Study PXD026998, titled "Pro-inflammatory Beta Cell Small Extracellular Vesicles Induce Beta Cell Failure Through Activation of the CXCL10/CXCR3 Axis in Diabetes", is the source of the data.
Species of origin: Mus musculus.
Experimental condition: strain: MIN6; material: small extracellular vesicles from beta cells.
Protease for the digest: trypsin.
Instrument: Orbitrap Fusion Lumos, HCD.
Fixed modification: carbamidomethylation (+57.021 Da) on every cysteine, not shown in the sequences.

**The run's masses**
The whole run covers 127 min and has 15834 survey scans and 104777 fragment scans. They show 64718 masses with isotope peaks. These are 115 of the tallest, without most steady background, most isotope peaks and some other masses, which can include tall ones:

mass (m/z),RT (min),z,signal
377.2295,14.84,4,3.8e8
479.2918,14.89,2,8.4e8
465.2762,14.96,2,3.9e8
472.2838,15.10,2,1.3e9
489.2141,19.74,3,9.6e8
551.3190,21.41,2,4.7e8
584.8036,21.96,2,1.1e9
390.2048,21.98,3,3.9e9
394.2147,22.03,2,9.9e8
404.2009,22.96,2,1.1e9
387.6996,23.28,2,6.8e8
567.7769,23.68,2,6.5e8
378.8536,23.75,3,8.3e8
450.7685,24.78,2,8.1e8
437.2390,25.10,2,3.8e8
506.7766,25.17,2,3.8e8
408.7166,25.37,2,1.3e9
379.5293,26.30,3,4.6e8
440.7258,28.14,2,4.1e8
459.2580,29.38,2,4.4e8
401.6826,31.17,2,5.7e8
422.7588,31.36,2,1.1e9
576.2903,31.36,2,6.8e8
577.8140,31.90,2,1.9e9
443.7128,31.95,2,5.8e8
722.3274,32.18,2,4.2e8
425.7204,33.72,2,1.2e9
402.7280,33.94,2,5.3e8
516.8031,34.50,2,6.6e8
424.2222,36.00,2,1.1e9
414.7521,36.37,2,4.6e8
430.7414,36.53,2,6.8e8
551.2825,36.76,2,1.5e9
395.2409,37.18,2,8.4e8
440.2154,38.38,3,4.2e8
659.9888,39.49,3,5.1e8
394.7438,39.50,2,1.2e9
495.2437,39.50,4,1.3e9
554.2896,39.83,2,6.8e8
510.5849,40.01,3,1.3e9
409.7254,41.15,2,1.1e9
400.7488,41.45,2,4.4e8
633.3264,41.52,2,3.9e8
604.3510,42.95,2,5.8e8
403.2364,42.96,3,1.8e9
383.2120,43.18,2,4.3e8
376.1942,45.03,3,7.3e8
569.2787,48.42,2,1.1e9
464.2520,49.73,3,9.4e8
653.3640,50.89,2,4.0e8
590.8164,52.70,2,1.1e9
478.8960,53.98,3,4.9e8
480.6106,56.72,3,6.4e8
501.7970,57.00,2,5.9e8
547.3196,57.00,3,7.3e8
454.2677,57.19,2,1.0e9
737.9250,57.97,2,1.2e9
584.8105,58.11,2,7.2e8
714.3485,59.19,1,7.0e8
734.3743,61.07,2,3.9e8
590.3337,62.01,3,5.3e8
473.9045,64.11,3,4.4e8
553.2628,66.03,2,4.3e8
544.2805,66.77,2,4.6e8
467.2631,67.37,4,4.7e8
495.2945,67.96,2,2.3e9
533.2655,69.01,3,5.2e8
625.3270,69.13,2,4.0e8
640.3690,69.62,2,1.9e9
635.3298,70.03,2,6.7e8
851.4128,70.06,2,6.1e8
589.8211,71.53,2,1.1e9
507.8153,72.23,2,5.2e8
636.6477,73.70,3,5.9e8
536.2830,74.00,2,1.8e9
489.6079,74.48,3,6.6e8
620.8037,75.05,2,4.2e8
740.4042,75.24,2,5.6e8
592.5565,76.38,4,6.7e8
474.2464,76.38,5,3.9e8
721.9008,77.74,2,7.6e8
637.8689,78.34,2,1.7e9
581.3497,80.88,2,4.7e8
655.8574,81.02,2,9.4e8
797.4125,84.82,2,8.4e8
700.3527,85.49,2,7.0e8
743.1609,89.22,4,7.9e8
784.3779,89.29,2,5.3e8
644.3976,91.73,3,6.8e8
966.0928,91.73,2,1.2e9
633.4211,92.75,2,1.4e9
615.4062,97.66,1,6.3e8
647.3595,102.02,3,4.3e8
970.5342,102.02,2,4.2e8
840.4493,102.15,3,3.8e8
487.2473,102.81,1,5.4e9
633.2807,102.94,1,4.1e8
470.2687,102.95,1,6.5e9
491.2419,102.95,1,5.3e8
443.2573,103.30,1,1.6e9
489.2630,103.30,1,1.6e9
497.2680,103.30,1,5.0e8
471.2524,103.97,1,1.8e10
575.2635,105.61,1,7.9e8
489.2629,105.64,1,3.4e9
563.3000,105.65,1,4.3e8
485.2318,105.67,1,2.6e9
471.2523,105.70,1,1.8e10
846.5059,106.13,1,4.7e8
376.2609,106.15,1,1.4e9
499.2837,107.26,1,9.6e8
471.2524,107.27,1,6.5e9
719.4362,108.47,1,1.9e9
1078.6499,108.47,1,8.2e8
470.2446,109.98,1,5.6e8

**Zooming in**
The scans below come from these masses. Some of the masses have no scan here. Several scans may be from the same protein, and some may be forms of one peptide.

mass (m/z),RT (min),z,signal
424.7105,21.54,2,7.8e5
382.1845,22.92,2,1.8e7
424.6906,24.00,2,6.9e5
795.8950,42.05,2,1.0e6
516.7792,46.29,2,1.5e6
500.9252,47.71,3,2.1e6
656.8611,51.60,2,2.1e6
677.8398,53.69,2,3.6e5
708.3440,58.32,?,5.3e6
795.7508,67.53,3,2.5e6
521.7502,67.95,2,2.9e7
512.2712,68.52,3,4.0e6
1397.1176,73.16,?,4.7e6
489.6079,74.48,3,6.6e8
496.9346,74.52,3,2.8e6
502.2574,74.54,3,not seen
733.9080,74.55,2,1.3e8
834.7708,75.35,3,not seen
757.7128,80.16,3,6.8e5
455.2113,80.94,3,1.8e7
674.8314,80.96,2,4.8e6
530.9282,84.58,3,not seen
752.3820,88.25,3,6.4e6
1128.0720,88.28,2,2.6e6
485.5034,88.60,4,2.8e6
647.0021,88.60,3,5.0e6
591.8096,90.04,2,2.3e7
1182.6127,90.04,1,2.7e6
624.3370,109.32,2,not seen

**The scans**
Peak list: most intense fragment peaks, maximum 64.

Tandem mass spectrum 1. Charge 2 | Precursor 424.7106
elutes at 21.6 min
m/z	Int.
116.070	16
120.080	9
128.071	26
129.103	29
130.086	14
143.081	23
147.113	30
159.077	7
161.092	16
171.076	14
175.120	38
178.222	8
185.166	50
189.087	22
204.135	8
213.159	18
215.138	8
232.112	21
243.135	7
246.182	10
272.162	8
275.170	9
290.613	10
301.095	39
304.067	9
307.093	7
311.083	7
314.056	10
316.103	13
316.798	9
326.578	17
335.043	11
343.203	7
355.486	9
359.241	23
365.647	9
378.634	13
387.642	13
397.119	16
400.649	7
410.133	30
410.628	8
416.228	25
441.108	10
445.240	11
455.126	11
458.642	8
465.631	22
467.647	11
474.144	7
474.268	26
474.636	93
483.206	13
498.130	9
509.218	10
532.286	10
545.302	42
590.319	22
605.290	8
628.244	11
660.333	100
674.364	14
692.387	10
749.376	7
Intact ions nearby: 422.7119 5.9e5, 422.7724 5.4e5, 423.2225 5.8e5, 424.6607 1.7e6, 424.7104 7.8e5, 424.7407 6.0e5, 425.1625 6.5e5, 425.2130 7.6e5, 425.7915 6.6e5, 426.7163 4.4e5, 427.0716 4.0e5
Ranked matches:
* STDADLAR | firm
From: C-Maf-inducing protein (Cmip, Q9D486)
What each peak is: 175.120 is y1 | 359.241 is y3 | 474.268 is y4 | 545.302 is y5 | 660.333 is y6 | 189.087 is b2 | 171.076 is b2-H2O | 161.092 is a2

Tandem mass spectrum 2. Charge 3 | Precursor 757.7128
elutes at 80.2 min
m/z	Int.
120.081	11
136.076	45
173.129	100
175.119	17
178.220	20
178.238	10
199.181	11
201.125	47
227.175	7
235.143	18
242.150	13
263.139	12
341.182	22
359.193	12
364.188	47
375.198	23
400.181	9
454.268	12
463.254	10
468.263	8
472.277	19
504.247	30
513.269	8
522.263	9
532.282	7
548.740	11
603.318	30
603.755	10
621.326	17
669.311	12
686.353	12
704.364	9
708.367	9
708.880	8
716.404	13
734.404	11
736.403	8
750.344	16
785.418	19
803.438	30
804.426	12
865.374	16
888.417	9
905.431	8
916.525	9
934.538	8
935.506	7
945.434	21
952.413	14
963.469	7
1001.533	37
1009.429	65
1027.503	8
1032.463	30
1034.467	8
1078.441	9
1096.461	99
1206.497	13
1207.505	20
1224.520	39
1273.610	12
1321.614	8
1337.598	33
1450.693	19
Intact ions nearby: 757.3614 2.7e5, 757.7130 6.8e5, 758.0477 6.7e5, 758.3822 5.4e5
Ranked matches:
* SIYVSATVILQSGSDM(ox)VEAER | firm
What each peak is: 175.119 is y1 | 375.198 is y3 | 504.247 is y4 | 603.318 is y5 | 750.344 is y6 | 865.374 is y7 | 952.413 is y8 | 1009.429 is y9 | 1096.461 is y10 | 548.740 is y10^2+ | 1224.520 is y11 | 1337.598 is y12 | 669.311 is y12^2+ | 1450.693 is y13 | 201.125 is b2 | 364.188 is b3 | 463.254 is b4 | 621.326 is b6 | 934.538 is b9 | 686.353 is y6-CH4SO | 945.434 is y9-CH4SO | 1032.463 is y10-CH4SO | 1078.441 is y10-H2O | 1206.497 is y11-H2O | 1207.505 is y11-NH3 | 603.755 is y11-H2O^2+ | 1273.610 is y12-CH4SO | 1027.503 is y19-NH3^2+ | 532.282 is b5-H2O | 704.364 is b7-H2O | 803.438 is b8-H2O | 916.525 is b9-H2O | 173.129 is a2 | 199.181 is internal IL-CO | 227.175 is internal IL | 235.143 is internal YV-CO | 242.150 is internal LQ | 263.139 is internal YV | 359.193 is internal VSAT | 136.076 is imm. Y

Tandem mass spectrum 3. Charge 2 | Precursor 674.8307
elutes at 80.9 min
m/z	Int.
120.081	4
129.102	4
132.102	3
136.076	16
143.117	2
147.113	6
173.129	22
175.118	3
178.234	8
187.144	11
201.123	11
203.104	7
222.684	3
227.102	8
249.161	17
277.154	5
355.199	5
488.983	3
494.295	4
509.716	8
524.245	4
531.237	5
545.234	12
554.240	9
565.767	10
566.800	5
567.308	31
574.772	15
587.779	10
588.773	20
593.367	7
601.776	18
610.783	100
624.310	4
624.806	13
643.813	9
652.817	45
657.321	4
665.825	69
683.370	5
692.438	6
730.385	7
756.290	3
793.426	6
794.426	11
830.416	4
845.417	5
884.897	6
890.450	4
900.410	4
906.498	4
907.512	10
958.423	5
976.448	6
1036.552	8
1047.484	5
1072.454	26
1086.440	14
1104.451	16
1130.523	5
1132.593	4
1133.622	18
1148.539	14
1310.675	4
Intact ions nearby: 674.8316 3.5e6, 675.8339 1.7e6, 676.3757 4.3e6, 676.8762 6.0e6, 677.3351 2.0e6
Ranked matches:
* TVTAMDVVYALK, carrying a calcium ion in place of two protons (+37.947 Da) at an undetermined site | good
From: Histone H4 (H4c1, P62806)
What each peak is: 147.113 is y1 | 494.295 is y4 | 593.367 is y5 | 692.438 is y6 | 845.417 is y7 | 976.448 is y8 | 1047.484 is y9 | 524.245 is y9^2+ | 1148.539 is y10 | 574.772 is y10^2+ | 624.310 is y11^2+ | 201.123 is b2 | 756.290 is b7 | 129.102 is y1-H2O | 1130.523 is y10-H2O | 565.767 is y10-H2O^2+ | 355.199 is b4-H2O | 173.129 is a2 | 665.825 is prec-H2O^2+ | 136.076 is imm. Y

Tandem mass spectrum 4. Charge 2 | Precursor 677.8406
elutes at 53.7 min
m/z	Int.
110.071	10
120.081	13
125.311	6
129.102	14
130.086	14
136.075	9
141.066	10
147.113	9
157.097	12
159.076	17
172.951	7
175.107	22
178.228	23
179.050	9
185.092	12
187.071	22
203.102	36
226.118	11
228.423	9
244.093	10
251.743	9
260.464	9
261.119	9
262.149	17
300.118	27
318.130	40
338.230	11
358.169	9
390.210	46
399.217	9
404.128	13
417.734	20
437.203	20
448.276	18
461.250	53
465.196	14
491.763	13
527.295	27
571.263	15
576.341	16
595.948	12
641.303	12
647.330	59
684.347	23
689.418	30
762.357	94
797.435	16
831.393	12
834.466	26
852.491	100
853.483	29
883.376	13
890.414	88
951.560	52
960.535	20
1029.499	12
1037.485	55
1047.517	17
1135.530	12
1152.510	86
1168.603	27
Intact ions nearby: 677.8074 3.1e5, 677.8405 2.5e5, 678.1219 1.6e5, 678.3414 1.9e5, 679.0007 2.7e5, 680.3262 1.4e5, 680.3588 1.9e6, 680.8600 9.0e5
Ranked matches:
* GEGCVYLQTSLK | firm
What each peak is: 147.113 is y1 | 448.276 is y4 | 576.341 is y5 | 689.418 is y6 | 852.491 is y7 | 951.560 is y8 | 1168.603 is y10 | 187.071 is b2 | 244.093 is b3 | 404.128 is b4 | 129.102 is y1-H2O | 130.086 is y1-NH3 | 834.466 is y7-H2O | 417.734 is y7-H2O^2+ | 159.076 is a2 | 136.075 is imm. Y

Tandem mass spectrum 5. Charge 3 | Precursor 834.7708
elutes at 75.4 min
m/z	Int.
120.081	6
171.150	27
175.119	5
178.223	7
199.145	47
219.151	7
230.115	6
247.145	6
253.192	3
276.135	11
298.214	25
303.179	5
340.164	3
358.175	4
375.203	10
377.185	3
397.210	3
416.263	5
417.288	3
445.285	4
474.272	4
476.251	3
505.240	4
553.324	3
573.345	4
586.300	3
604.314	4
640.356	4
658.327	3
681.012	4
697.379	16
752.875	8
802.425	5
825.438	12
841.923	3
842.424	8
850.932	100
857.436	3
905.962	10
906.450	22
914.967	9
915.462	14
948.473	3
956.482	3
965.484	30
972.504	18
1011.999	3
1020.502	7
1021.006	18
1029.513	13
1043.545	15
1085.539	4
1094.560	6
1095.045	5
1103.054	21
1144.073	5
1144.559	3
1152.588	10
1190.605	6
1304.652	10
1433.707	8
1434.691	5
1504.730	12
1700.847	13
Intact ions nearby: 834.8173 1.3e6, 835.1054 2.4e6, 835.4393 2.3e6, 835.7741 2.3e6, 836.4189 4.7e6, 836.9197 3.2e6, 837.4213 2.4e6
Ranked matches:
* VVVFQTQPVAENFAFQGSHLQR | firm
From: Transmembrane protein 59-like (Tmem59l, Q7TNI2)
What each peak is: 175.119 is y1 | 303.179 is y2 | 416.263 is y3 | 553.324 is y4 | 640.356 is y5 | 697.379 is y6 | 825.438 is y7 | 972.504 is y8 | 1043.545 is y9 | 1190.605 is y10 | 1304.652 is y11 | 1433.707 is y12 | 1504.730 is y13 | 752.875 is y13^2+ | 1700.847 is y15 | 850.932 is y15^2+ | 914.967 is y16^2+ | 965.484 is y17^2+ | 1029.513 is y18^2+ | 1103.054 is y19^2+ | 1152.588 is y20^2+ | 199.145 is b2 | 298.214 is b3 | 445.285 is b4 | 573.345 is b5 | 841.923 is y15-H2O^2+ | 842.424 is y15-NH3^2+ | 905.962 is y16-H2O^2+ | 906.450 is y16-NH3^2+ | 956.482 is y17-H2O^2+ | 1020.502 is y18-H2O^2+ | 1021.006 is y18-NH3^2+ | 1144.073 is y20-NH3^2+ | 171.150 is a2 | 417.288 is a4 | 219.151 is internal VF-CO | 230.115 is internal QT | 247.145 is internal VF | 276.135 is internal FQ | 340.164 is internal QTQ-H2O | 358.175 is internal QTQ | 375.203 is internal VFQ | 377.185 is internal FQT | 397.210 is internal PVAE | 474.272 is internal VVFQ | 476.251 is internal VFQT | 505.240 is internal FQTQ | 658.327 is internal PVAENF | 120.081 is imm. F | 915.462 is y16^2+ 13C

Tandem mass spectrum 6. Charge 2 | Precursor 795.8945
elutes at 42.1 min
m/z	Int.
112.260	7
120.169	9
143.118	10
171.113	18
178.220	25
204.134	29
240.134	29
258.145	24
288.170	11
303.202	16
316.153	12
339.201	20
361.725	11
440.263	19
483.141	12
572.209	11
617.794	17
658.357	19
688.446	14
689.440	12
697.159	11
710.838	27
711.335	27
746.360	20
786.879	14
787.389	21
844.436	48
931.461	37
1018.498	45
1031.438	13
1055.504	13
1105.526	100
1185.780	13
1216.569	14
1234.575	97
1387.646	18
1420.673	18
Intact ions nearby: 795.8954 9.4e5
Ranked matches:
* VASVESSSGEAFHVGK | firm
What each peak is: 204.134 is y2 | 303.202 is y3 | 440.263 is y4 | 658.357 is y6 | 844.436 is y8 | 931.461 is y9 | 1018.498 is y10 | 1105.526 is y11 | 1234.575 is y12 | 617.794 is y12^2+ | 1420.673 is y14 | 710.838 is y14^2+ | 746.360 is y15^2+ | 171.113 is b2 | 258.145 is b3 | 1387.646 is b14 | 1216.569 is y12-H2O | 240.134 is b3-H2O | 339.201 is b4-H2O | 143.118 is a2 | 786.879 is prec-H2O^2+ | 787.389 is prec-NH3^2+ | 316.153 is internal SVE | 711.335 is y14^2+ 13C

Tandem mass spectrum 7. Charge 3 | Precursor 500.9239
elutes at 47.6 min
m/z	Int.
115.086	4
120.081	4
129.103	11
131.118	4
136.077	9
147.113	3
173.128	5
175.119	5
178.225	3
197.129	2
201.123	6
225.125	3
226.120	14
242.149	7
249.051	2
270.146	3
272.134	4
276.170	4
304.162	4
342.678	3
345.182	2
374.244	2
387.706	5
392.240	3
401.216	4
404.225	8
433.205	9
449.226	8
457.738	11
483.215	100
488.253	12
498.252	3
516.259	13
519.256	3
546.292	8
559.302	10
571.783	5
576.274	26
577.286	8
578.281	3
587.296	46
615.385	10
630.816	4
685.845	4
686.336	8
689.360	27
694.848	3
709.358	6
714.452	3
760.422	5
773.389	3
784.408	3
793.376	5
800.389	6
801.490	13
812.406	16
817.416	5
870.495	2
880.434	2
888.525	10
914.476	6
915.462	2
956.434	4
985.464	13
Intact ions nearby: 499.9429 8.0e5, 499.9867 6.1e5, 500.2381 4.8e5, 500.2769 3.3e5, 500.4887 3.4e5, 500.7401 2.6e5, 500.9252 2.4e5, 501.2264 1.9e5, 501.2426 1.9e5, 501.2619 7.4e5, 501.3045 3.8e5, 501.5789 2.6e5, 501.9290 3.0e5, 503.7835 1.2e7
Ranked matches:
* RDPFAPQLGDTQR | firm
From: Transmembrane protein 59-like (Tmem59l, Q7TNI2)
What each peak is: 175.119 is y1 | 404.225 is y3 | 519.256 is y4 | 576.274 is y5 | 689.360 is y6 | 345.182 is y6^2+ | 817.416 is y7 | 914.476 is y8 | 457.738 is y8^2+ | 272.134 is b2 | 516.259 is b4 | 587.296 is b5 | 342.678 is b6^2+ | 812.406 is b7 | 800.389 is y7-NH3 | 449.226 is y8-NH3^2+ | 498.252 is b4-H2O | 559.302 is a5 | 784.408 is a7 | 120.081 is imm. F

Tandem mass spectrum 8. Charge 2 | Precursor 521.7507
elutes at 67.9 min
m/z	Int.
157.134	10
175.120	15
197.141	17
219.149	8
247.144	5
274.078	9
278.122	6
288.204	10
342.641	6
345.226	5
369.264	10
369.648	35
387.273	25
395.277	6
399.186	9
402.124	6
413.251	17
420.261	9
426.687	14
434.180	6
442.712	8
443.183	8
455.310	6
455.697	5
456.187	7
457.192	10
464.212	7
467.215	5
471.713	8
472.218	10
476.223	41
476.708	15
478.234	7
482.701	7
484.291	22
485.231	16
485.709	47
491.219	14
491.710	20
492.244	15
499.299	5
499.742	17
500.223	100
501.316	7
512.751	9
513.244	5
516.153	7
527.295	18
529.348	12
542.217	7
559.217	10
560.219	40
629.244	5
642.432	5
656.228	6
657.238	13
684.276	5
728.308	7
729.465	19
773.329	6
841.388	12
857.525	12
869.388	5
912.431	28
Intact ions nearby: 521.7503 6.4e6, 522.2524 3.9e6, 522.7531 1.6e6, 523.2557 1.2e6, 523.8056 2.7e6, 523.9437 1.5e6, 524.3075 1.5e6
Ranked matches:
* VFLENVIR, carrying an iron(III) ion in place of three protons (+52.911 Da) at an undetermined site | speculative
* VFLENVLR with an iron(III) ion in place of three protons (+52.911 Da); the site is not settled | speculative
From: Histone H4 (H4c1, P62806), if the peptide is right
What each peak is (top candidate): 175.120 is y1 | 288.204 is y2 | 387.273 is y3 | 501.316 is y4 | 472.218 is y7^2+ | 247.144 is b2 | 656.228 is b5 | 369.264 is y3-H2O | 484.291 is y4-NH3 | 219.149 is a2

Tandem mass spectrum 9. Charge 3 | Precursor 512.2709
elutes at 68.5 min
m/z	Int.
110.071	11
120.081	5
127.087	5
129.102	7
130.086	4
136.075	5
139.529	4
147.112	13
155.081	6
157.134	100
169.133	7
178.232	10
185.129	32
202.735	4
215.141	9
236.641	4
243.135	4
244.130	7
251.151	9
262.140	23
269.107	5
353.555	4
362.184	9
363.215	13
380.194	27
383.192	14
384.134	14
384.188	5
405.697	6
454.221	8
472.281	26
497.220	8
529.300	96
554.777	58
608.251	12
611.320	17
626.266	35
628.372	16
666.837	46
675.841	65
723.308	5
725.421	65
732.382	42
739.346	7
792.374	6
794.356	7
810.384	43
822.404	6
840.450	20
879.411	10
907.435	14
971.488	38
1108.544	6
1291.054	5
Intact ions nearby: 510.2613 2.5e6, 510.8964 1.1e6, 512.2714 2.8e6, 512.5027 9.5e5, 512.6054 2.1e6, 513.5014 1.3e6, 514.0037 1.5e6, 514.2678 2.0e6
Ranked matches:
* ALELHMDPVGPLDK | firm
From: Transmembrane protein 59-like (Tmem59l, Q7TNI2)
What each peak is: 147.112 is y1 | 262.140 is y2 | 472.281 is y4 | 236.641 is y4^2+ | 529.300 is y5 | 628.372 is y6 | 725.421 is y7 | 363.215 is y7^2+ | 840.450 is y8 | 971.488 is y9 | 1108.544 is y10 | 554.777 is y10^2+ | 611.320 is y11^2+ | 675.841 is y12^2+ | 732.382 is y13^2+ | 185.129 is b2 | 810.384 is b7 | 405.697 is b7^2+ | 907.435 is b8 | 454.221 is b8^2+ | 129.102 is y1-H2O | 130.086 is y1-NH3 | 244.130 is y2-H2O | 666.837 is y12-H2O^2+ | 792.374 is b7-H2O | 157.134 is a2 | 127.087 is internal GP-CO | 155.081 is internal GP | 215.141 is internal LE-CO | 243.135 is internal LE | 251.151 is internal LH | 269.107 is internal HM | 362.184 is internal ELH-H2O | 380.194 is internal ELH | 383.192 is internal GPLD | 384.134 is internal HMD | 497.220 is internal LHMD | 110.071 is imm. H

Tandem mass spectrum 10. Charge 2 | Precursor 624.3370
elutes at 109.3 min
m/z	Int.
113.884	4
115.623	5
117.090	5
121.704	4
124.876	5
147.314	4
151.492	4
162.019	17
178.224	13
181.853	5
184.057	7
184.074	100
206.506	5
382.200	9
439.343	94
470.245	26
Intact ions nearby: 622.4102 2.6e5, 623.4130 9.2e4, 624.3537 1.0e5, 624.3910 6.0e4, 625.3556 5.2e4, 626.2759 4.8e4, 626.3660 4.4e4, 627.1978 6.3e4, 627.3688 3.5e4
Ranked matches: no reliable match

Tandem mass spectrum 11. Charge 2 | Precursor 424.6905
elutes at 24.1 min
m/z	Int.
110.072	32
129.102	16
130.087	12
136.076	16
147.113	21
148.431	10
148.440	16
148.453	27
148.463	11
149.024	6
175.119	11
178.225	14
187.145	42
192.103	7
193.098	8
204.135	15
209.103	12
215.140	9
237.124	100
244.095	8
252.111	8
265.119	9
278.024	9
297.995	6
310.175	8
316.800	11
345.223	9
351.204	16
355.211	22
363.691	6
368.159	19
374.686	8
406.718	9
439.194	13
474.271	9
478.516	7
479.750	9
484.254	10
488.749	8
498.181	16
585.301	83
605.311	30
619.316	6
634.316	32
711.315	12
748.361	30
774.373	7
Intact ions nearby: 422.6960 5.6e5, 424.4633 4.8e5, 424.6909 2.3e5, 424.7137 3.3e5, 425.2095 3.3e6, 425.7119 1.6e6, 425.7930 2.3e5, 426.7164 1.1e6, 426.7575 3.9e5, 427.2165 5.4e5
Ranked matches:
* HNMDFGK | firm
From: C-Maf-inducing protein (Cmip, Q9D486)
What each peak is: 147.113 is y1 | 204.135 is y2 | 351.204 is y3 | 711.315 is y6 | 252.111 is b2 | 498.181 is b4 | 129.102 is y1-H2O | 130.087 is y1-NH3 | 110.072 is imm. H

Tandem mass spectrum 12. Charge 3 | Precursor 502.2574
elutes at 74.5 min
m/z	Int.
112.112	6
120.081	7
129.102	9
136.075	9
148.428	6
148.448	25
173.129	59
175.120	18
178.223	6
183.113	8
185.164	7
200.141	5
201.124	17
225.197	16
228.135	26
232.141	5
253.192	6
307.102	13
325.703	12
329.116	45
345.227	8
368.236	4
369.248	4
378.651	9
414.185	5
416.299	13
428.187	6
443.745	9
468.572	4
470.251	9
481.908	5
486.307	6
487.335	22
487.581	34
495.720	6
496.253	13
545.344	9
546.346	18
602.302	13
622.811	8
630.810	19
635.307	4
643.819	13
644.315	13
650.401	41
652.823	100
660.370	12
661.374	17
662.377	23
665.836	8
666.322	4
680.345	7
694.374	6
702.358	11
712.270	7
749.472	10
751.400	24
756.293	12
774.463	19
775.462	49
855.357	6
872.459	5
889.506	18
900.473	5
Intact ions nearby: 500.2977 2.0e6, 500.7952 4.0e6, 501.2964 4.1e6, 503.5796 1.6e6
Relative to scan 3, the neutral mass is about 156.10 Da heavier. Shared peaks include that scan's b2 and b7. Shifted by that mass, divided by the ion's charge: scan 3's y4 to 650.401 (y5 here), y5 to 749.472 (y6 here), y9^2+ to 602.302 (y10^2+ here), y10^2+ to 652.823 (y11^2+ here), y11^2+ to 702.358 (y12^2+ here).
Ranked matches:
* TVTAMDVVYALKR with a calcium ion in place of two protons (+37.947 Da); the site is not settled | good
From: Histone H4 (H4c1, P62806)
What each peak is: 175.120 is y1 | 416.299 is y3 | 487.335 is y4 | 650.401 is y5 | 325.703 is y5^2+ | 749.472 is y6 | 602.302 is y10^2+ | 652.823 is y11^2+ | 702.358 is y12^2+ | 468.572 is y12^3+ | 201.124 is b2 | 756.293 is b7 | 855.357 is b8 | 200.141 is y3-NH3^2+ | 643.819 is y11-H2O^2+ | 644.315 is y11-NH3^2+ | 183.113 is b2-H2O | 173.129 is a2 | 496.253 is prec-H2O^3+ | 136.075 is imm. Y

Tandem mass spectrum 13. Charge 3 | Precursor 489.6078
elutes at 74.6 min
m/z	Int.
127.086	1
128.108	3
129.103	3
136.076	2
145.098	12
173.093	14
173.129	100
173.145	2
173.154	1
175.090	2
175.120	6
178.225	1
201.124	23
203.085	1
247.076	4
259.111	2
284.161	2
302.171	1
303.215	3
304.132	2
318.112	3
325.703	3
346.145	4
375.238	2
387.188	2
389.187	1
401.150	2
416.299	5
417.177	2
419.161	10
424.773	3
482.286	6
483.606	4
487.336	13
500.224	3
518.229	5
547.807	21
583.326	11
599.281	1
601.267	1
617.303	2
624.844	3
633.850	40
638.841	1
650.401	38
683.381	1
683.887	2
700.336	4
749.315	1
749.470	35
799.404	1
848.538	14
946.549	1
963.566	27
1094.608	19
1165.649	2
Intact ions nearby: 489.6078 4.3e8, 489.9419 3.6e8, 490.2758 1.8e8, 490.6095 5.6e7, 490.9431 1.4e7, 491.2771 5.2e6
Against scan 12, the neutral mass is about 37.95 Da lighter. The peaks in common include scan 12's b2, y1, y3, y4, y5, y5^2+ and y6. Moved by the same mass, divided by the ion's charge: scan 12's y10^2+ to 583.326, y11^2+ to 633.850, y12^2+ to 683.381.
Ranked matches:
* TVTAMDVVYALKR | firm
From: Histone H4 (H4c1, P62806)
What each peak is: 175.120 is y1 | 303.215 is y2 | 416.299 is y3 | 487.336 is y4 | 650.401 is y5 | 325.703 is y5^2+ | 749.470 is y6 | 375.238 is y6^2+ | 848.538 is y7 | 424.773 is y7^2+ | 963.566 is y8 | 482.286 is y8^2+ | 1094.608 is y9 | 547.807 is y9^2+ | 1165.649 is y10 | 583.326 is y10^2+ | 633.850 is y11^2+ | 683.381 is y12^2+ | 201.124 is b2 | 302.171 is b3 | 624.844 is y11-H2O^2+ | 284.161 is b3-H2O | 601.267 is b6-H2O | 700.336 is b7-H2O | 799.404 is b8-H2O | 173.129 is a2 | 483.606 is prec-H2O^3+ | 145.098 is internal TA-CO | 173.093 is internal TA | 175.090 is internal AM-CO | 203.085 is internal AM | 247.076 is internal MD | 304.132 is internal TAM | 318.112 is internal AMD | 346.145 is internal MDV | 419.161 is internal TAMD | 136.076 is imm. Y | 683.887 is y12^2+ 13C

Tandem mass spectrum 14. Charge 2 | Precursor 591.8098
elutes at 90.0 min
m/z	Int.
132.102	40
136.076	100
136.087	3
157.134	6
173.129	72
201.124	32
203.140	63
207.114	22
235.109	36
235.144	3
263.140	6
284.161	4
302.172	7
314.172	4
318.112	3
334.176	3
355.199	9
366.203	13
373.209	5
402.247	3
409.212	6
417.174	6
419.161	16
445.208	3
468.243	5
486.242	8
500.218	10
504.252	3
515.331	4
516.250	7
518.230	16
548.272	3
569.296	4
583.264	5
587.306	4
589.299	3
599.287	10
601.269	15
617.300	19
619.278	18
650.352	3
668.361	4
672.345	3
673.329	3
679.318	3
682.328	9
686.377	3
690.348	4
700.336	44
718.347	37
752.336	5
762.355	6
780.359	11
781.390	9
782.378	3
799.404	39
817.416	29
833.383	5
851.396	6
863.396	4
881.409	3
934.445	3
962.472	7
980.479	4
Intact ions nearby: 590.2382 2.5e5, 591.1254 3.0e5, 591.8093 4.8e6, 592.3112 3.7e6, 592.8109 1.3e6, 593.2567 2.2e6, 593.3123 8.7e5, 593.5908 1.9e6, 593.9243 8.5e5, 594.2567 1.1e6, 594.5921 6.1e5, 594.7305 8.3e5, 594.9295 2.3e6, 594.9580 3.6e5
Compared with scan 13, the neutral mass is about 284.20 Da lighter. Shared peaks include that scan's b2 and b3. Moved by the same mass: that scan's y3 to 132.102 (y1 here), y4 to 203.140 (y2 here), y5 to 366.203 (y3 here).
Ranked matches:
* TVTAMDVVYAL | firm
From: Histone H4 (H4c1, P62806)
What each peak is: 132.102 is y1 | 203.140 is y2 | 366.203 is y3 | 201.124 is b2 | 302.172 is b3 | 373.209 is b4 | 504.252 is b5 | 619.278 is b6 | 718.347 is b7 | 817.416 is b8 | 980.479 is b9 | 284.161 is b3-H2O | 355.199 is b4-H2O | 486.242 is b5-H2O | 601.269 is b6-H2O | 700.336 is b7-H2O | 799.404 is b8-H2O | 962.472 is b9-H2O | 173.129 is a2 | 690.348 is a7 | 207.114 is internal YA-CO | 235.109 is internal YA | 235.144 is internal VY-CO | 263.140 is internal VY | 314.172 is internal DVV | 318.112 is internal AMD | 334.176 is internal VYA | 419.161 is internal TAMD | 136.076 is imm. Y

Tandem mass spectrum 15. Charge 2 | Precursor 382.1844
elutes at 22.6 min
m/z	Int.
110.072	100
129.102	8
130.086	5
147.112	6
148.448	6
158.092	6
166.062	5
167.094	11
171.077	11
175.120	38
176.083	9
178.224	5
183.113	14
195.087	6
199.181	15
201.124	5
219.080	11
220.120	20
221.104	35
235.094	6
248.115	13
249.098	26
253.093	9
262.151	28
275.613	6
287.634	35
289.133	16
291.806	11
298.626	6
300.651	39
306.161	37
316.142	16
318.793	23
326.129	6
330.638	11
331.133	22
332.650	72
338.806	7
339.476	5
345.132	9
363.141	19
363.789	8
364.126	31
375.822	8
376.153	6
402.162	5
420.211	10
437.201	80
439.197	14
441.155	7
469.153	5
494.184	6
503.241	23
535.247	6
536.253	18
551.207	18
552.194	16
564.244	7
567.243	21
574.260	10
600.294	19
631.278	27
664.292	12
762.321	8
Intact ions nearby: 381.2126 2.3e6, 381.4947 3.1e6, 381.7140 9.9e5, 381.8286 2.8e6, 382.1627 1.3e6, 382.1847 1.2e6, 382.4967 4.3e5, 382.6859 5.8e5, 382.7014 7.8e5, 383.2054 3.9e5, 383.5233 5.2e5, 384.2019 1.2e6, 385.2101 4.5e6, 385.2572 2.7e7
Ranked matches:
* VTEGDSR | good
From: DNA mismatch repair protein Msh3 (Msh3, P13705)
What each peak is: 175.120 is y1 | 262.151 is y2 | 664.292 is y6 | 332.650 is y6^2+ | 201.124 is b2 | 158.092 is y1-NH3 | 183.113 is b2-H2O
Looks chimeric with: QHDMGHMMR, charge 3, m/z 381.49; its peaks: 306.161 is y2 | 437.201 is y3 | 574.260 is y4 | 631.278 is y5 | 762.321 is y6

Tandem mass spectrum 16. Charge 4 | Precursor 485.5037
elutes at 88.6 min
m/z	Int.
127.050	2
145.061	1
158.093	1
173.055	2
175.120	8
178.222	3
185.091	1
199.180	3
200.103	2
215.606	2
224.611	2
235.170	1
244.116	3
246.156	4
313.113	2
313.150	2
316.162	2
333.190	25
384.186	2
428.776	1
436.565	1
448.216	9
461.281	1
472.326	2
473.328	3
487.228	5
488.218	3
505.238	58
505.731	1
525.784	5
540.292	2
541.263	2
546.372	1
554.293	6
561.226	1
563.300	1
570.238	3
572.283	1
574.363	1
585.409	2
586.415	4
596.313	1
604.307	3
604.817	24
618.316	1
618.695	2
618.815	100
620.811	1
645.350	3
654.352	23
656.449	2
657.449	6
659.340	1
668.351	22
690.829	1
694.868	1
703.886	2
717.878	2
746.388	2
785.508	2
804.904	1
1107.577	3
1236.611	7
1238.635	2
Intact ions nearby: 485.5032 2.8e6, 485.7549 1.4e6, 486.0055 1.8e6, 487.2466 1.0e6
Ranked matches:
* LLIYAILPDGEVVGDSAR + a calcium ion in place of two protons (+37.947 Da) (site open) | good
What each peak is: 175.120 is y1 | 246.156 is y2 | 333.190 is y3 | 448.216 is y4 | 224.611 is y4^2+ | 505.238 is y5 | 604.307 is y6 | 570.238 is y11^2+ | 574.363 is b5 | 1107.577 is b10 | 158.093 is y1-NH3 | 316.162 is y3-NH3 | 215.606 is y4-H2O^2+ | 487.228 is y5-H2O | 244.116 is y5-H2O^2+ | 199.180 is a2 | 461.281 is internal LIYA

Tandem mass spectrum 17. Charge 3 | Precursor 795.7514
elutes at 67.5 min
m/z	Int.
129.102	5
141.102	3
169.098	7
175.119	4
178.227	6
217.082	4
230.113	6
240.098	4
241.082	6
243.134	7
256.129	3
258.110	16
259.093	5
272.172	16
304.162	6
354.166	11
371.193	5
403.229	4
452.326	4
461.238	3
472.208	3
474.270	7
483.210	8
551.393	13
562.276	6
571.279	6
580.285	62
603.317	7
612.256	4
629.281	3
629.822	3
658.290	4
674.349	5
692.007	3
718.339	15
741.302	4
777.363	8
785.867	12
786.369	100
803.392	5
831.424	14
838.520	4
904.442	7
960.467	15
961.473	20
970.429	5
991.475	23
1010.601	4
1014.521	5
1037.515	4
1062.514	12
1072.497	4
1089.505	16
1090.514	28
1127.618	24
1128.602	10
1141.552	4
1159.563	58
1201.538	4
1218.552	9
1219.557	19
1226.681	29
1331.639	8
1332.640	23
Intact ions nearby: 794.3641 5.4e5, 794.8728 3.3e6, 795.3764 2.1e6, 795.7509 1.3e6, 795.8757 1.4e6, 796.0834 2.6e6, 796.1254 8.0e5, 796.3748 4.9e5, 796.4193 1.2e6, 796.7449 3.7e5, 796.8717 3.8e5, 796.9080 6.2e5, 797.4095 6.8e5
Ranked matches:
* SEATTWKPLLVPASTENVNEAK | good
What each peak is: 461.238 is y4 | 674.349 is y6 | 803.392 is y7 | 904.442 is y8 | 991.475 is y9 | 1062.514 is y10 | 1159.563 is y11 | 580.285 is y11^2+ | 629.822 is y12^2+ | 217.082 is b2 | 1014.521 is b9 | 1127.618 is b10 | 1226.681 is b11 | 129.102 is y1-H2O | 1141.552 is y11-H2O | 571.279 is y11-H2O^2+ | 472.208 is b5-H2O | 658.290 is b6-H2O | 141.102 is internal PA-CO | 169.098 is internal PA | 256.129 is internal PAS | 452.326 is internal KPLL

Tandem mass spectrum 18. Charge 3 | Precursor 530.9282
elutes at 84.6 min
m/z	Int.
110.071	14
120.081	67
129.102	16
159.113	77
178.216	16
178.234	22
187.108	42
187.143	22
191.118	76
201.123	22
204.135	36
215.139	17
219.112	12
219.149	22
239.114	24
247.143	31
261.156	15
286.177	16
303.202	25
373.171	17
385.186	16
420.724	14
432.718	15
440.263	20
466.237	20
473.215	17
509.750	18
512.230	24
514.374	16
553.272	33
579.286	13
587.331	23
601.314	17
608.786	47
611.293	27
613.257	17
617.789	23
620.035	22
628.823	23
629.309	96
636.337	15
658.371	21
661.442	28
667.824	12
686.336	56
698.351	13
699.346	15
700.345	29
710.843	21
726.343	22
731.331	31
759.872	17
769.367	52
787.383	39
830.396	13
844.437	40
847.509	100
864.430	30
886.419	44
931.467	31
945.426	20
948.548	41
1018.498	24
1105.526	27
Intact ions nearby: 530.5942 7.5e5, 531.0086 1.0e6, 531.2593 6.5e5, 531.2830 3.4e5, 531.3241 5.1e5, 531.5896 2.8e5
Same neutral mass as scan 6, in a different charge state, but 42 min later. Shared peaks include scan 6's y4, y6, y8, y9, y10, y11, y12^2+ and y14^2+.
Ranked matches:
* VASVESSSGEAFHVGK | good
What each peak is: 204.135 is y2 | 303.202 is y3 | 440.263 is y4 | 587.331 is y5 | 658.371 is y6 | 844.437 is y8 | 931.467 is y9 | 466.237 is y9^2+ | 1018.498 is y10 | 509.750 is y10^2+ | 1105.526 is y11 | 553.272 is y11^2+ | 617.789 is y12^2+ | 710.843 is y14^2+ | 129.102 is y1-H2O | 187.108 is y2-NH3 | 286.177 is y3-NH3 | 608.786 is y12-H2O^2+ | 110.071 is imm. H | 120.081 is imm. F

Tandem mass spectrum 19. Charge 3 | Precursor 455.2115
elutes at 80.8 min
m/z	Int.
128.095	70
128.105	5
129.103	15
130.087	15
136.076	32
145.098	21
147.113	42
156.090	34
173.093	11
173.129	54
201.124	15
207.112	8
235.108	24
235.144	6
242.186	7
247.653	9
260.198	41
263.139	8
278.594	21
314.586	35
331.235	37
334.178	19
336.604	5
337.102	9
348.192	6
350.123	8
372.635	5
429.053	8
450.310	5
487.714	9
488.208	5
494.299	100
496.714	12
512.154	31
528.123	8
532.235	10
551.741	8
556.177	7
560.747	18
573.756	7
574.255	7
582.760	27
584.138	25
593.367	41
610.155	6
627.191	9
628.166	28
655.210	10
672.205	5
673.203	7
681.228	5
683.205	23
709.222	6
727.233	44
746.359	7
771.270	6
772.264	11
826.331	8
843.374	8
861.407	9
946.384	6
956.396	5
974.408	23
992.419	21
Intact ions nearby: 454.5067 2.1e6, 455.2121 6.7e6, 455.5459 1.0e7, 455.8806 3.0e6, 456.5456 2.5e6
Against scan 3, the neutral mass is about 14.97 Da heavier. The peaks in common include that scan's b2, y1, y4 and y5.
Ranked matches:
* TVTAMDVVYALK + an iron(III) ion in place of three protons (+52.911 Da) (site open) | good
From: Histone H4 (H4c1, P62806)
What each peak is: 147.113 is y1 | 260.198 is y2 | 331.235 is y3 | 494.299 is y4 | 247.653 is y4^2+ | 593.367 is y5 | 201.124 is b2 | 129.103 is y1-H2O | 130.087 is y1-NH3 | 242.186 is y2-H2O | 173.129 is a2 | 334.178 is internal VYA | 348.192 is internal YAL | 136.076 is imm. Y

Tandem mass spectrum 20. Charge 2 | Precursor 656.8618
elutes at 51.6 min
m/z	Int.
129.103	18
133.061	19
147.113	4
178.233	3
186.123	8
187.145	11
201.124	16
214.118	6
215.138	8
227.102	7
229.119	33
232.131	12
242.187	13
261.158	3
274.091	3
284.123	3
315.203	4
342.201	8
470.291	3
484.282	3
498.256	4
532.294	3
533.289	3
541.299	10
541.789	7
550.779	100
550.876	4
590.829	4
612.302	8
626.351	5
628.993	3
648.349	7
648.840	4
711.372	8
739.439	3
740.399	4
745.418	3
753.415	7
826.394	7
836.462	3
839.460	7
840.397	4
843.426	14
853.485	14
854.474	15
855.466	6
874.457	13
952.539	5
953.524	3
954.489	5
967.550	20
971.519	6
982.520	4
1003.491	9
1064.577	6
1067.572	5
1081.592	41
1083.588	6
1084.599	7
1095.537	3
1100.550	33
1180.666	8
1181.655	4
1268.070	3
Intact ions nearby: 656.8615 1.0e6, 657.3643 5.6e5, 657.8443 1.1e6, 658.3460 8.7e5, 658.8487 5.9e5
Ranked matches:
* VELKPGETLNVN | firm
What each peak is: 133.061 is y1 | 232.131 is y2 | 843.426 is y8 | 971.519 is y9 | 1084.599 is y10 | 229.119 is b2 | 342.201 is b3 | 470.291 is b4 | 753.415 is b7 | 854.474 is b8 | 967.550 is b9 | 484.282 is b9^2+ | 1081.592 is b10 | 541.299 is b10^2+ | 1180.666 is b11 | 590.829 is b11^2+ | 214.118 is y2-H2O | 826.394 is y8-NH3 | 953.524 is y9-H2O | 954.489 is y9-NH3 | 1067.572 is y10-NH3 | 836.462 is b8-H2O | 1064.577 is b10-NH3 | 532.294 is b10-H2O^2+ | 201.124 is a2 | 648.349 is prec-NH3^2+ | 187.145 is internal TL-CO | 215.138 is internal TL | 242.187 is internal LK | 284.123 is internal PGE | 498.256 is internal PGETL | 612.302 is internal PGETLN

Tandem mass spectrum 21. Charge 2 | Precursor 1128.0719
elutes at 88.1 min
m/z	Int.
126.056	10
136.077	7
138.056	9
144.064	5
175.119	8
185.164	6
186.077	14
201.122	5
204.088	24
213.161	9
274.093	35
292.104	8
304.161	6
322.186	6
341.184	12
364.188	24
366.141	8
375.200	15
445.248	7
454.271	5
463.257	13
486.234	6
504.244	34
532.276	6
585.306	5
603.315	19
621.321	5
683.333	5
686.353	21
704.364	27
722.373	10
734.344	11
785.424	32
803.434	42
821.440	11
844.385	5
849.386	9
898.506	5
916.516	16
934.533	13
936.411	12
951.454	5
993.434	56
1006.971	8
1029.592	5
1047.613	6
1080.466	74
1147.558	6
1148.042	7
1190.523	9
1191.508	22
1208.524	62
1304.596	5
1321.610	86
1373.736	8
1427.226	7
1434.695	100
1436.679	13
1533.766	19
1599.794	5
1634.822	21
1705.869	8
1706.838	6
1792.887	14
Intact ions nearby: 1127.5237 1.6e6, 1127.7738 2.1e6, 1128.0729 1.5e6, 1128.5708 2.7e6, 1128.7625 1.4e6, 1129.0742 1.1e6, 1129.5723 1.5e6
Relative to scan 2, this peptide measures about 15.99 Da lighter. Shared peaks include scan 2's b3, b4, b6, b9, y1, y3, y4 and y5. Shifted by that mass: scan 2's y6 to 734.344, y7 to 849.386, y8 to 936.411, y9 to 993.434, y10 to 1080.466.
Ranked matches:
* SIYVSATVILQSGSDMVEAER | firm
What each peak is: 175.119 is y1 | 304.161 is y2 | 375.200 is y3 | 504.244 is y4 | 603.315 is y5 | 734.344 is y6 | 849.386 is y7 | 936.411 is y8 | 993.434 is y9 | 1080.466 is y10 | 1208.524 is y11 | 1321.610 is y12 | 1434.695 is y13 | 1533.766 is y14 | 1634.822 is y15 | 1705.869 is y16 | 1792.887 is y17 | 201.122 is b2 | 364.188 is b3 | 463.257 is b4 | 621.321 is b6 | 722.373 is b7 | 821.440 is b8 | 934.533 is b9 | 1047.613 is b10 | 486.234 is y4-H2O | 585.306 is y5-H2O | 1190.523 is y11-H2O | 1191.508 is y11-NH3 | 1304.596 is y12-NH3 | 445.248 is b4-H2O | 532.276 is b5-H2O | 704.364 is b7-H2O | 803.434 is b8-H2O | 916.516 is b9-H2O | 1029.592 is b10-H2O | 185.164 is internal VI-CO | 213.161 is internal VI | 136.077 is imm. Y

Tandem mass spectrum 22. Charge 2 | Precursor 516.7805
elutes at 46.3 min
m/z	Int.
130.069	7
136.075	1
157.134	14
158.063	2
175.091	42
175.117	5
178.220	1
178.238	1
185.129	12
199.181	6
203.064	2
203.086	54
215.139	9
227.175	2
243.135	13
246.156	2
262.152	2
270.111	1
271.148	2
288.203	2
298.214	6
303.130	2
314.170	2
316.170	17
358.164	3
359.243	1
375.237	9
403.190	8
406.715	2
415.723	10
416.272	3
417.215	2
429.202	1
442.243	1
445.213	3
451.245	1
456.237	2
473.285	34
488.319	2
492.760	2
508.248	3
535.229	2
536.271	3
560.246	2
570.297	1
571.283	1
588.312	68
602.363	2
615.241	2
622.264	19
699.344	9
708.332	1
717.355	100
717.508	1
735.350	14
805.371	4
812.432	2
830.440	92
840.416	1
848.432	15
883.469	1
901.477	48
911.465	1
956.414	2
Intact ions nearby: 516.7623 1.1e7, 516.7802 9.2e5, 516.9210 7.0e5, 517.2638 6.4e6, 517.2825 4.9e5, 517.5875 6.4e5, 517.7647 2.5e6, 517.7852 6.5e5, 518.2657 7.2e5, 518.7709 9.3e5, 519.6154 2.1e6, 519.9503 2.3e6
Ranked matches:
* AILISACER | good
From: Transmembrane protein 59-like (Tmem59l, Q7TNI2)
What each peak is: 175.117 is y1 | 535.229 is y4 | 622.264 is y5 | 735.350 is y6 | 848.432 is y7 | 185.129 is b2 | 298.214 is b3 | 157.134 is a2

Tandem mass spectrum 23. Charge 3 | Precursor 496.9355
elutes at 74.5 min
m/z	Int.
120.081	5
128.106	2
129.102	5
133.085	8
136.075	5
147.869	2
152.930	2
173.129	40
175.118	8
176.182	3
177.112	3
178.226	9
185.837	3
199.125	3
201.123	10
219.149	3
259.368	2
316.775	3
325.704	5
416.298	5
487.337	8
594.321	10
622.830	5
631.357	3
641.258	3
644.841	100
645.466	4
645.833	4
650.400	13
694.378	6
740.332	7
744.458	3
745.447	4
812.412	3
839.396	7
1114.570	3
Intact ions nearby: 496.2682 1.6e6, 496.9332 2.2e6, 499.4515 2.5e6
Compared with scan 13, this peptide measures about 21.98 Da heavier. Recurring here: that scan's b2, y1, y3, y4, y5 and y5^2+. Moved by the same mass, divided by the ion's charge: that scan's y10^2+ to 594.321, y11^2+ to 644.841, y12^2+ to 694.378.
Ranked matches:
* TVTAMDVVYALKR plus a sodium ion in place of a proton (+21.982 Da), site not determined | good
From: Histone H4 (H4c1, P62806)
What each peak is: 175.118 is y1 | 416.298 is y3 | 487.337 is y4 | 650.400 is y5 | 325.704 is y5^2+ | 594.321 is y10^2+ | 644.841 is y11^2+ | 694.378 is y12^2+ | 201.123 is b2 | 641.258 is b6 | 740.332 is b7 | 839.396 is b8 | 173.129 is a2 | 136.075 is imm. Y

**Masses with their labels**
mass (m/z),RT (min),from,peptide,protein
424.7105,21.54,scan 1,STDADLAR,Cmip
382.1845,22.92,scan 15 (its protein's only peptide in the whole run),VTEGDSR,Msh3 (rests on one peptide)
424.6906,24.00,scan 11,HNMDFGK,Cmip
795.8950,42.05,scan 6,VASVESSSGEAFHVGK,-
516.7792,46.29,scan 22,AILISACER,Tmem59l
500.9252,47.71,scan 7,RDPFAPQLGDTQR,Tmem59l
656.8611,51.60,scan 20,VELKPGETLNVN,-
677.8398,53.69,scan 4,GEGCVYLQTSLK,-
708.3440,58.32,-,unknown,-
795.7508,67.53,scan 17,SEATTWKPLLVPASTENVNEAK,-
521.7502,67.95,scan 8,VFLENVIR + an iron(III) ion in place of three protons (+52.911 Da) (site open) (only a guess),"H4c1, if the peptide is right"
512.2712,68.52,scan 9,ALELHMDPVGPLDK,Tmem59l
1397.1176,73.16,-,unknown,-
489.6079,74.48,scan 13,TVTAMDVVYALKR,H4c1
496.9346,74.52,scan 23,"TVTAMDVVYALKR and a sodium ion in place of a proton (+21.982 Da), position not fixed by the fragments",H4c1
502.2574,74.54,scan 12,TVTAMDVVYALKR + a calcium ion in place of two protons (+37.947 Da) (site open),H4c1
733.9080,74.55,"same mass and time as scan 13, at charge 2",TVTAMDVVYALKR,H4c1
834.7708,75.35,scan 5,VVVFQTQPVAENFAFQGSHLQR,Tmem59l
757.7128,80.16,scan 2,SIYVSATVILQSGSDM(ox)VEAER,-
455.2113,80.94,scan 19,TVTAMDVVYALK with an iron(III) ion in place of three protons (+52.911 Da); the site is not settled,H4c1
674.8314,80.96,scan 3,TVTAMDVVYALK + a calcium ion in place of two protons (+37.947 Da) (site open),H4c1
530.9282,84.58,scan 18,VASVESSSGEAFHVGK,-
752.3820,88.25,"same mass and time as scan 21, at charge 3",SIYVSATVILQSGSDMVEAER,-
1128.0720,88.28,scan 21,SIYVSATVILQSGSDMVEAER,-
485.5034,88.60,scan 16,LLIYAILPDGEVVGDSAR + a calcium ion in place of two protons (+37.947 Da) (site open),-
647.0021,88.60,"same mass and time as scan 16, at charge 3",LLIYAILPDGEVVGDSAR with a calcium ion in place of two protons (+37.947 Da); the site is not settled,-
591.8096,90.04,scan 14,TVTAMDVVYAL,H4c1
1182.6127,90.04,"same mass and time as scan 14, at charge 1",TVTAMDVVYAL,H4c1
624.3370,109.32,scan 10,unknown,-

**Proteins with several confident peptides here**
- Scans 1 and 11: 2 peptides of C-Maf-inducing protein (Cmip, Q9D486). These scans cover residues 273-279 and 647-654 of its 773 residues.
- Scans 3, 12, 13, 14, 19 and 23: 3 peptides of Histone H4 (H4c1, P62806). These scans cover residues 81-93 of its 103 residues. Scan 8 may belong here too.
- Scans 5, 7, 9 and 22: 4 peptides of Transmembrane protein 59-like (Tmem59l, Q7TNI2). These scans cover residues 22-34, 64-72, 178-199 and 211-224 of its 337 residues.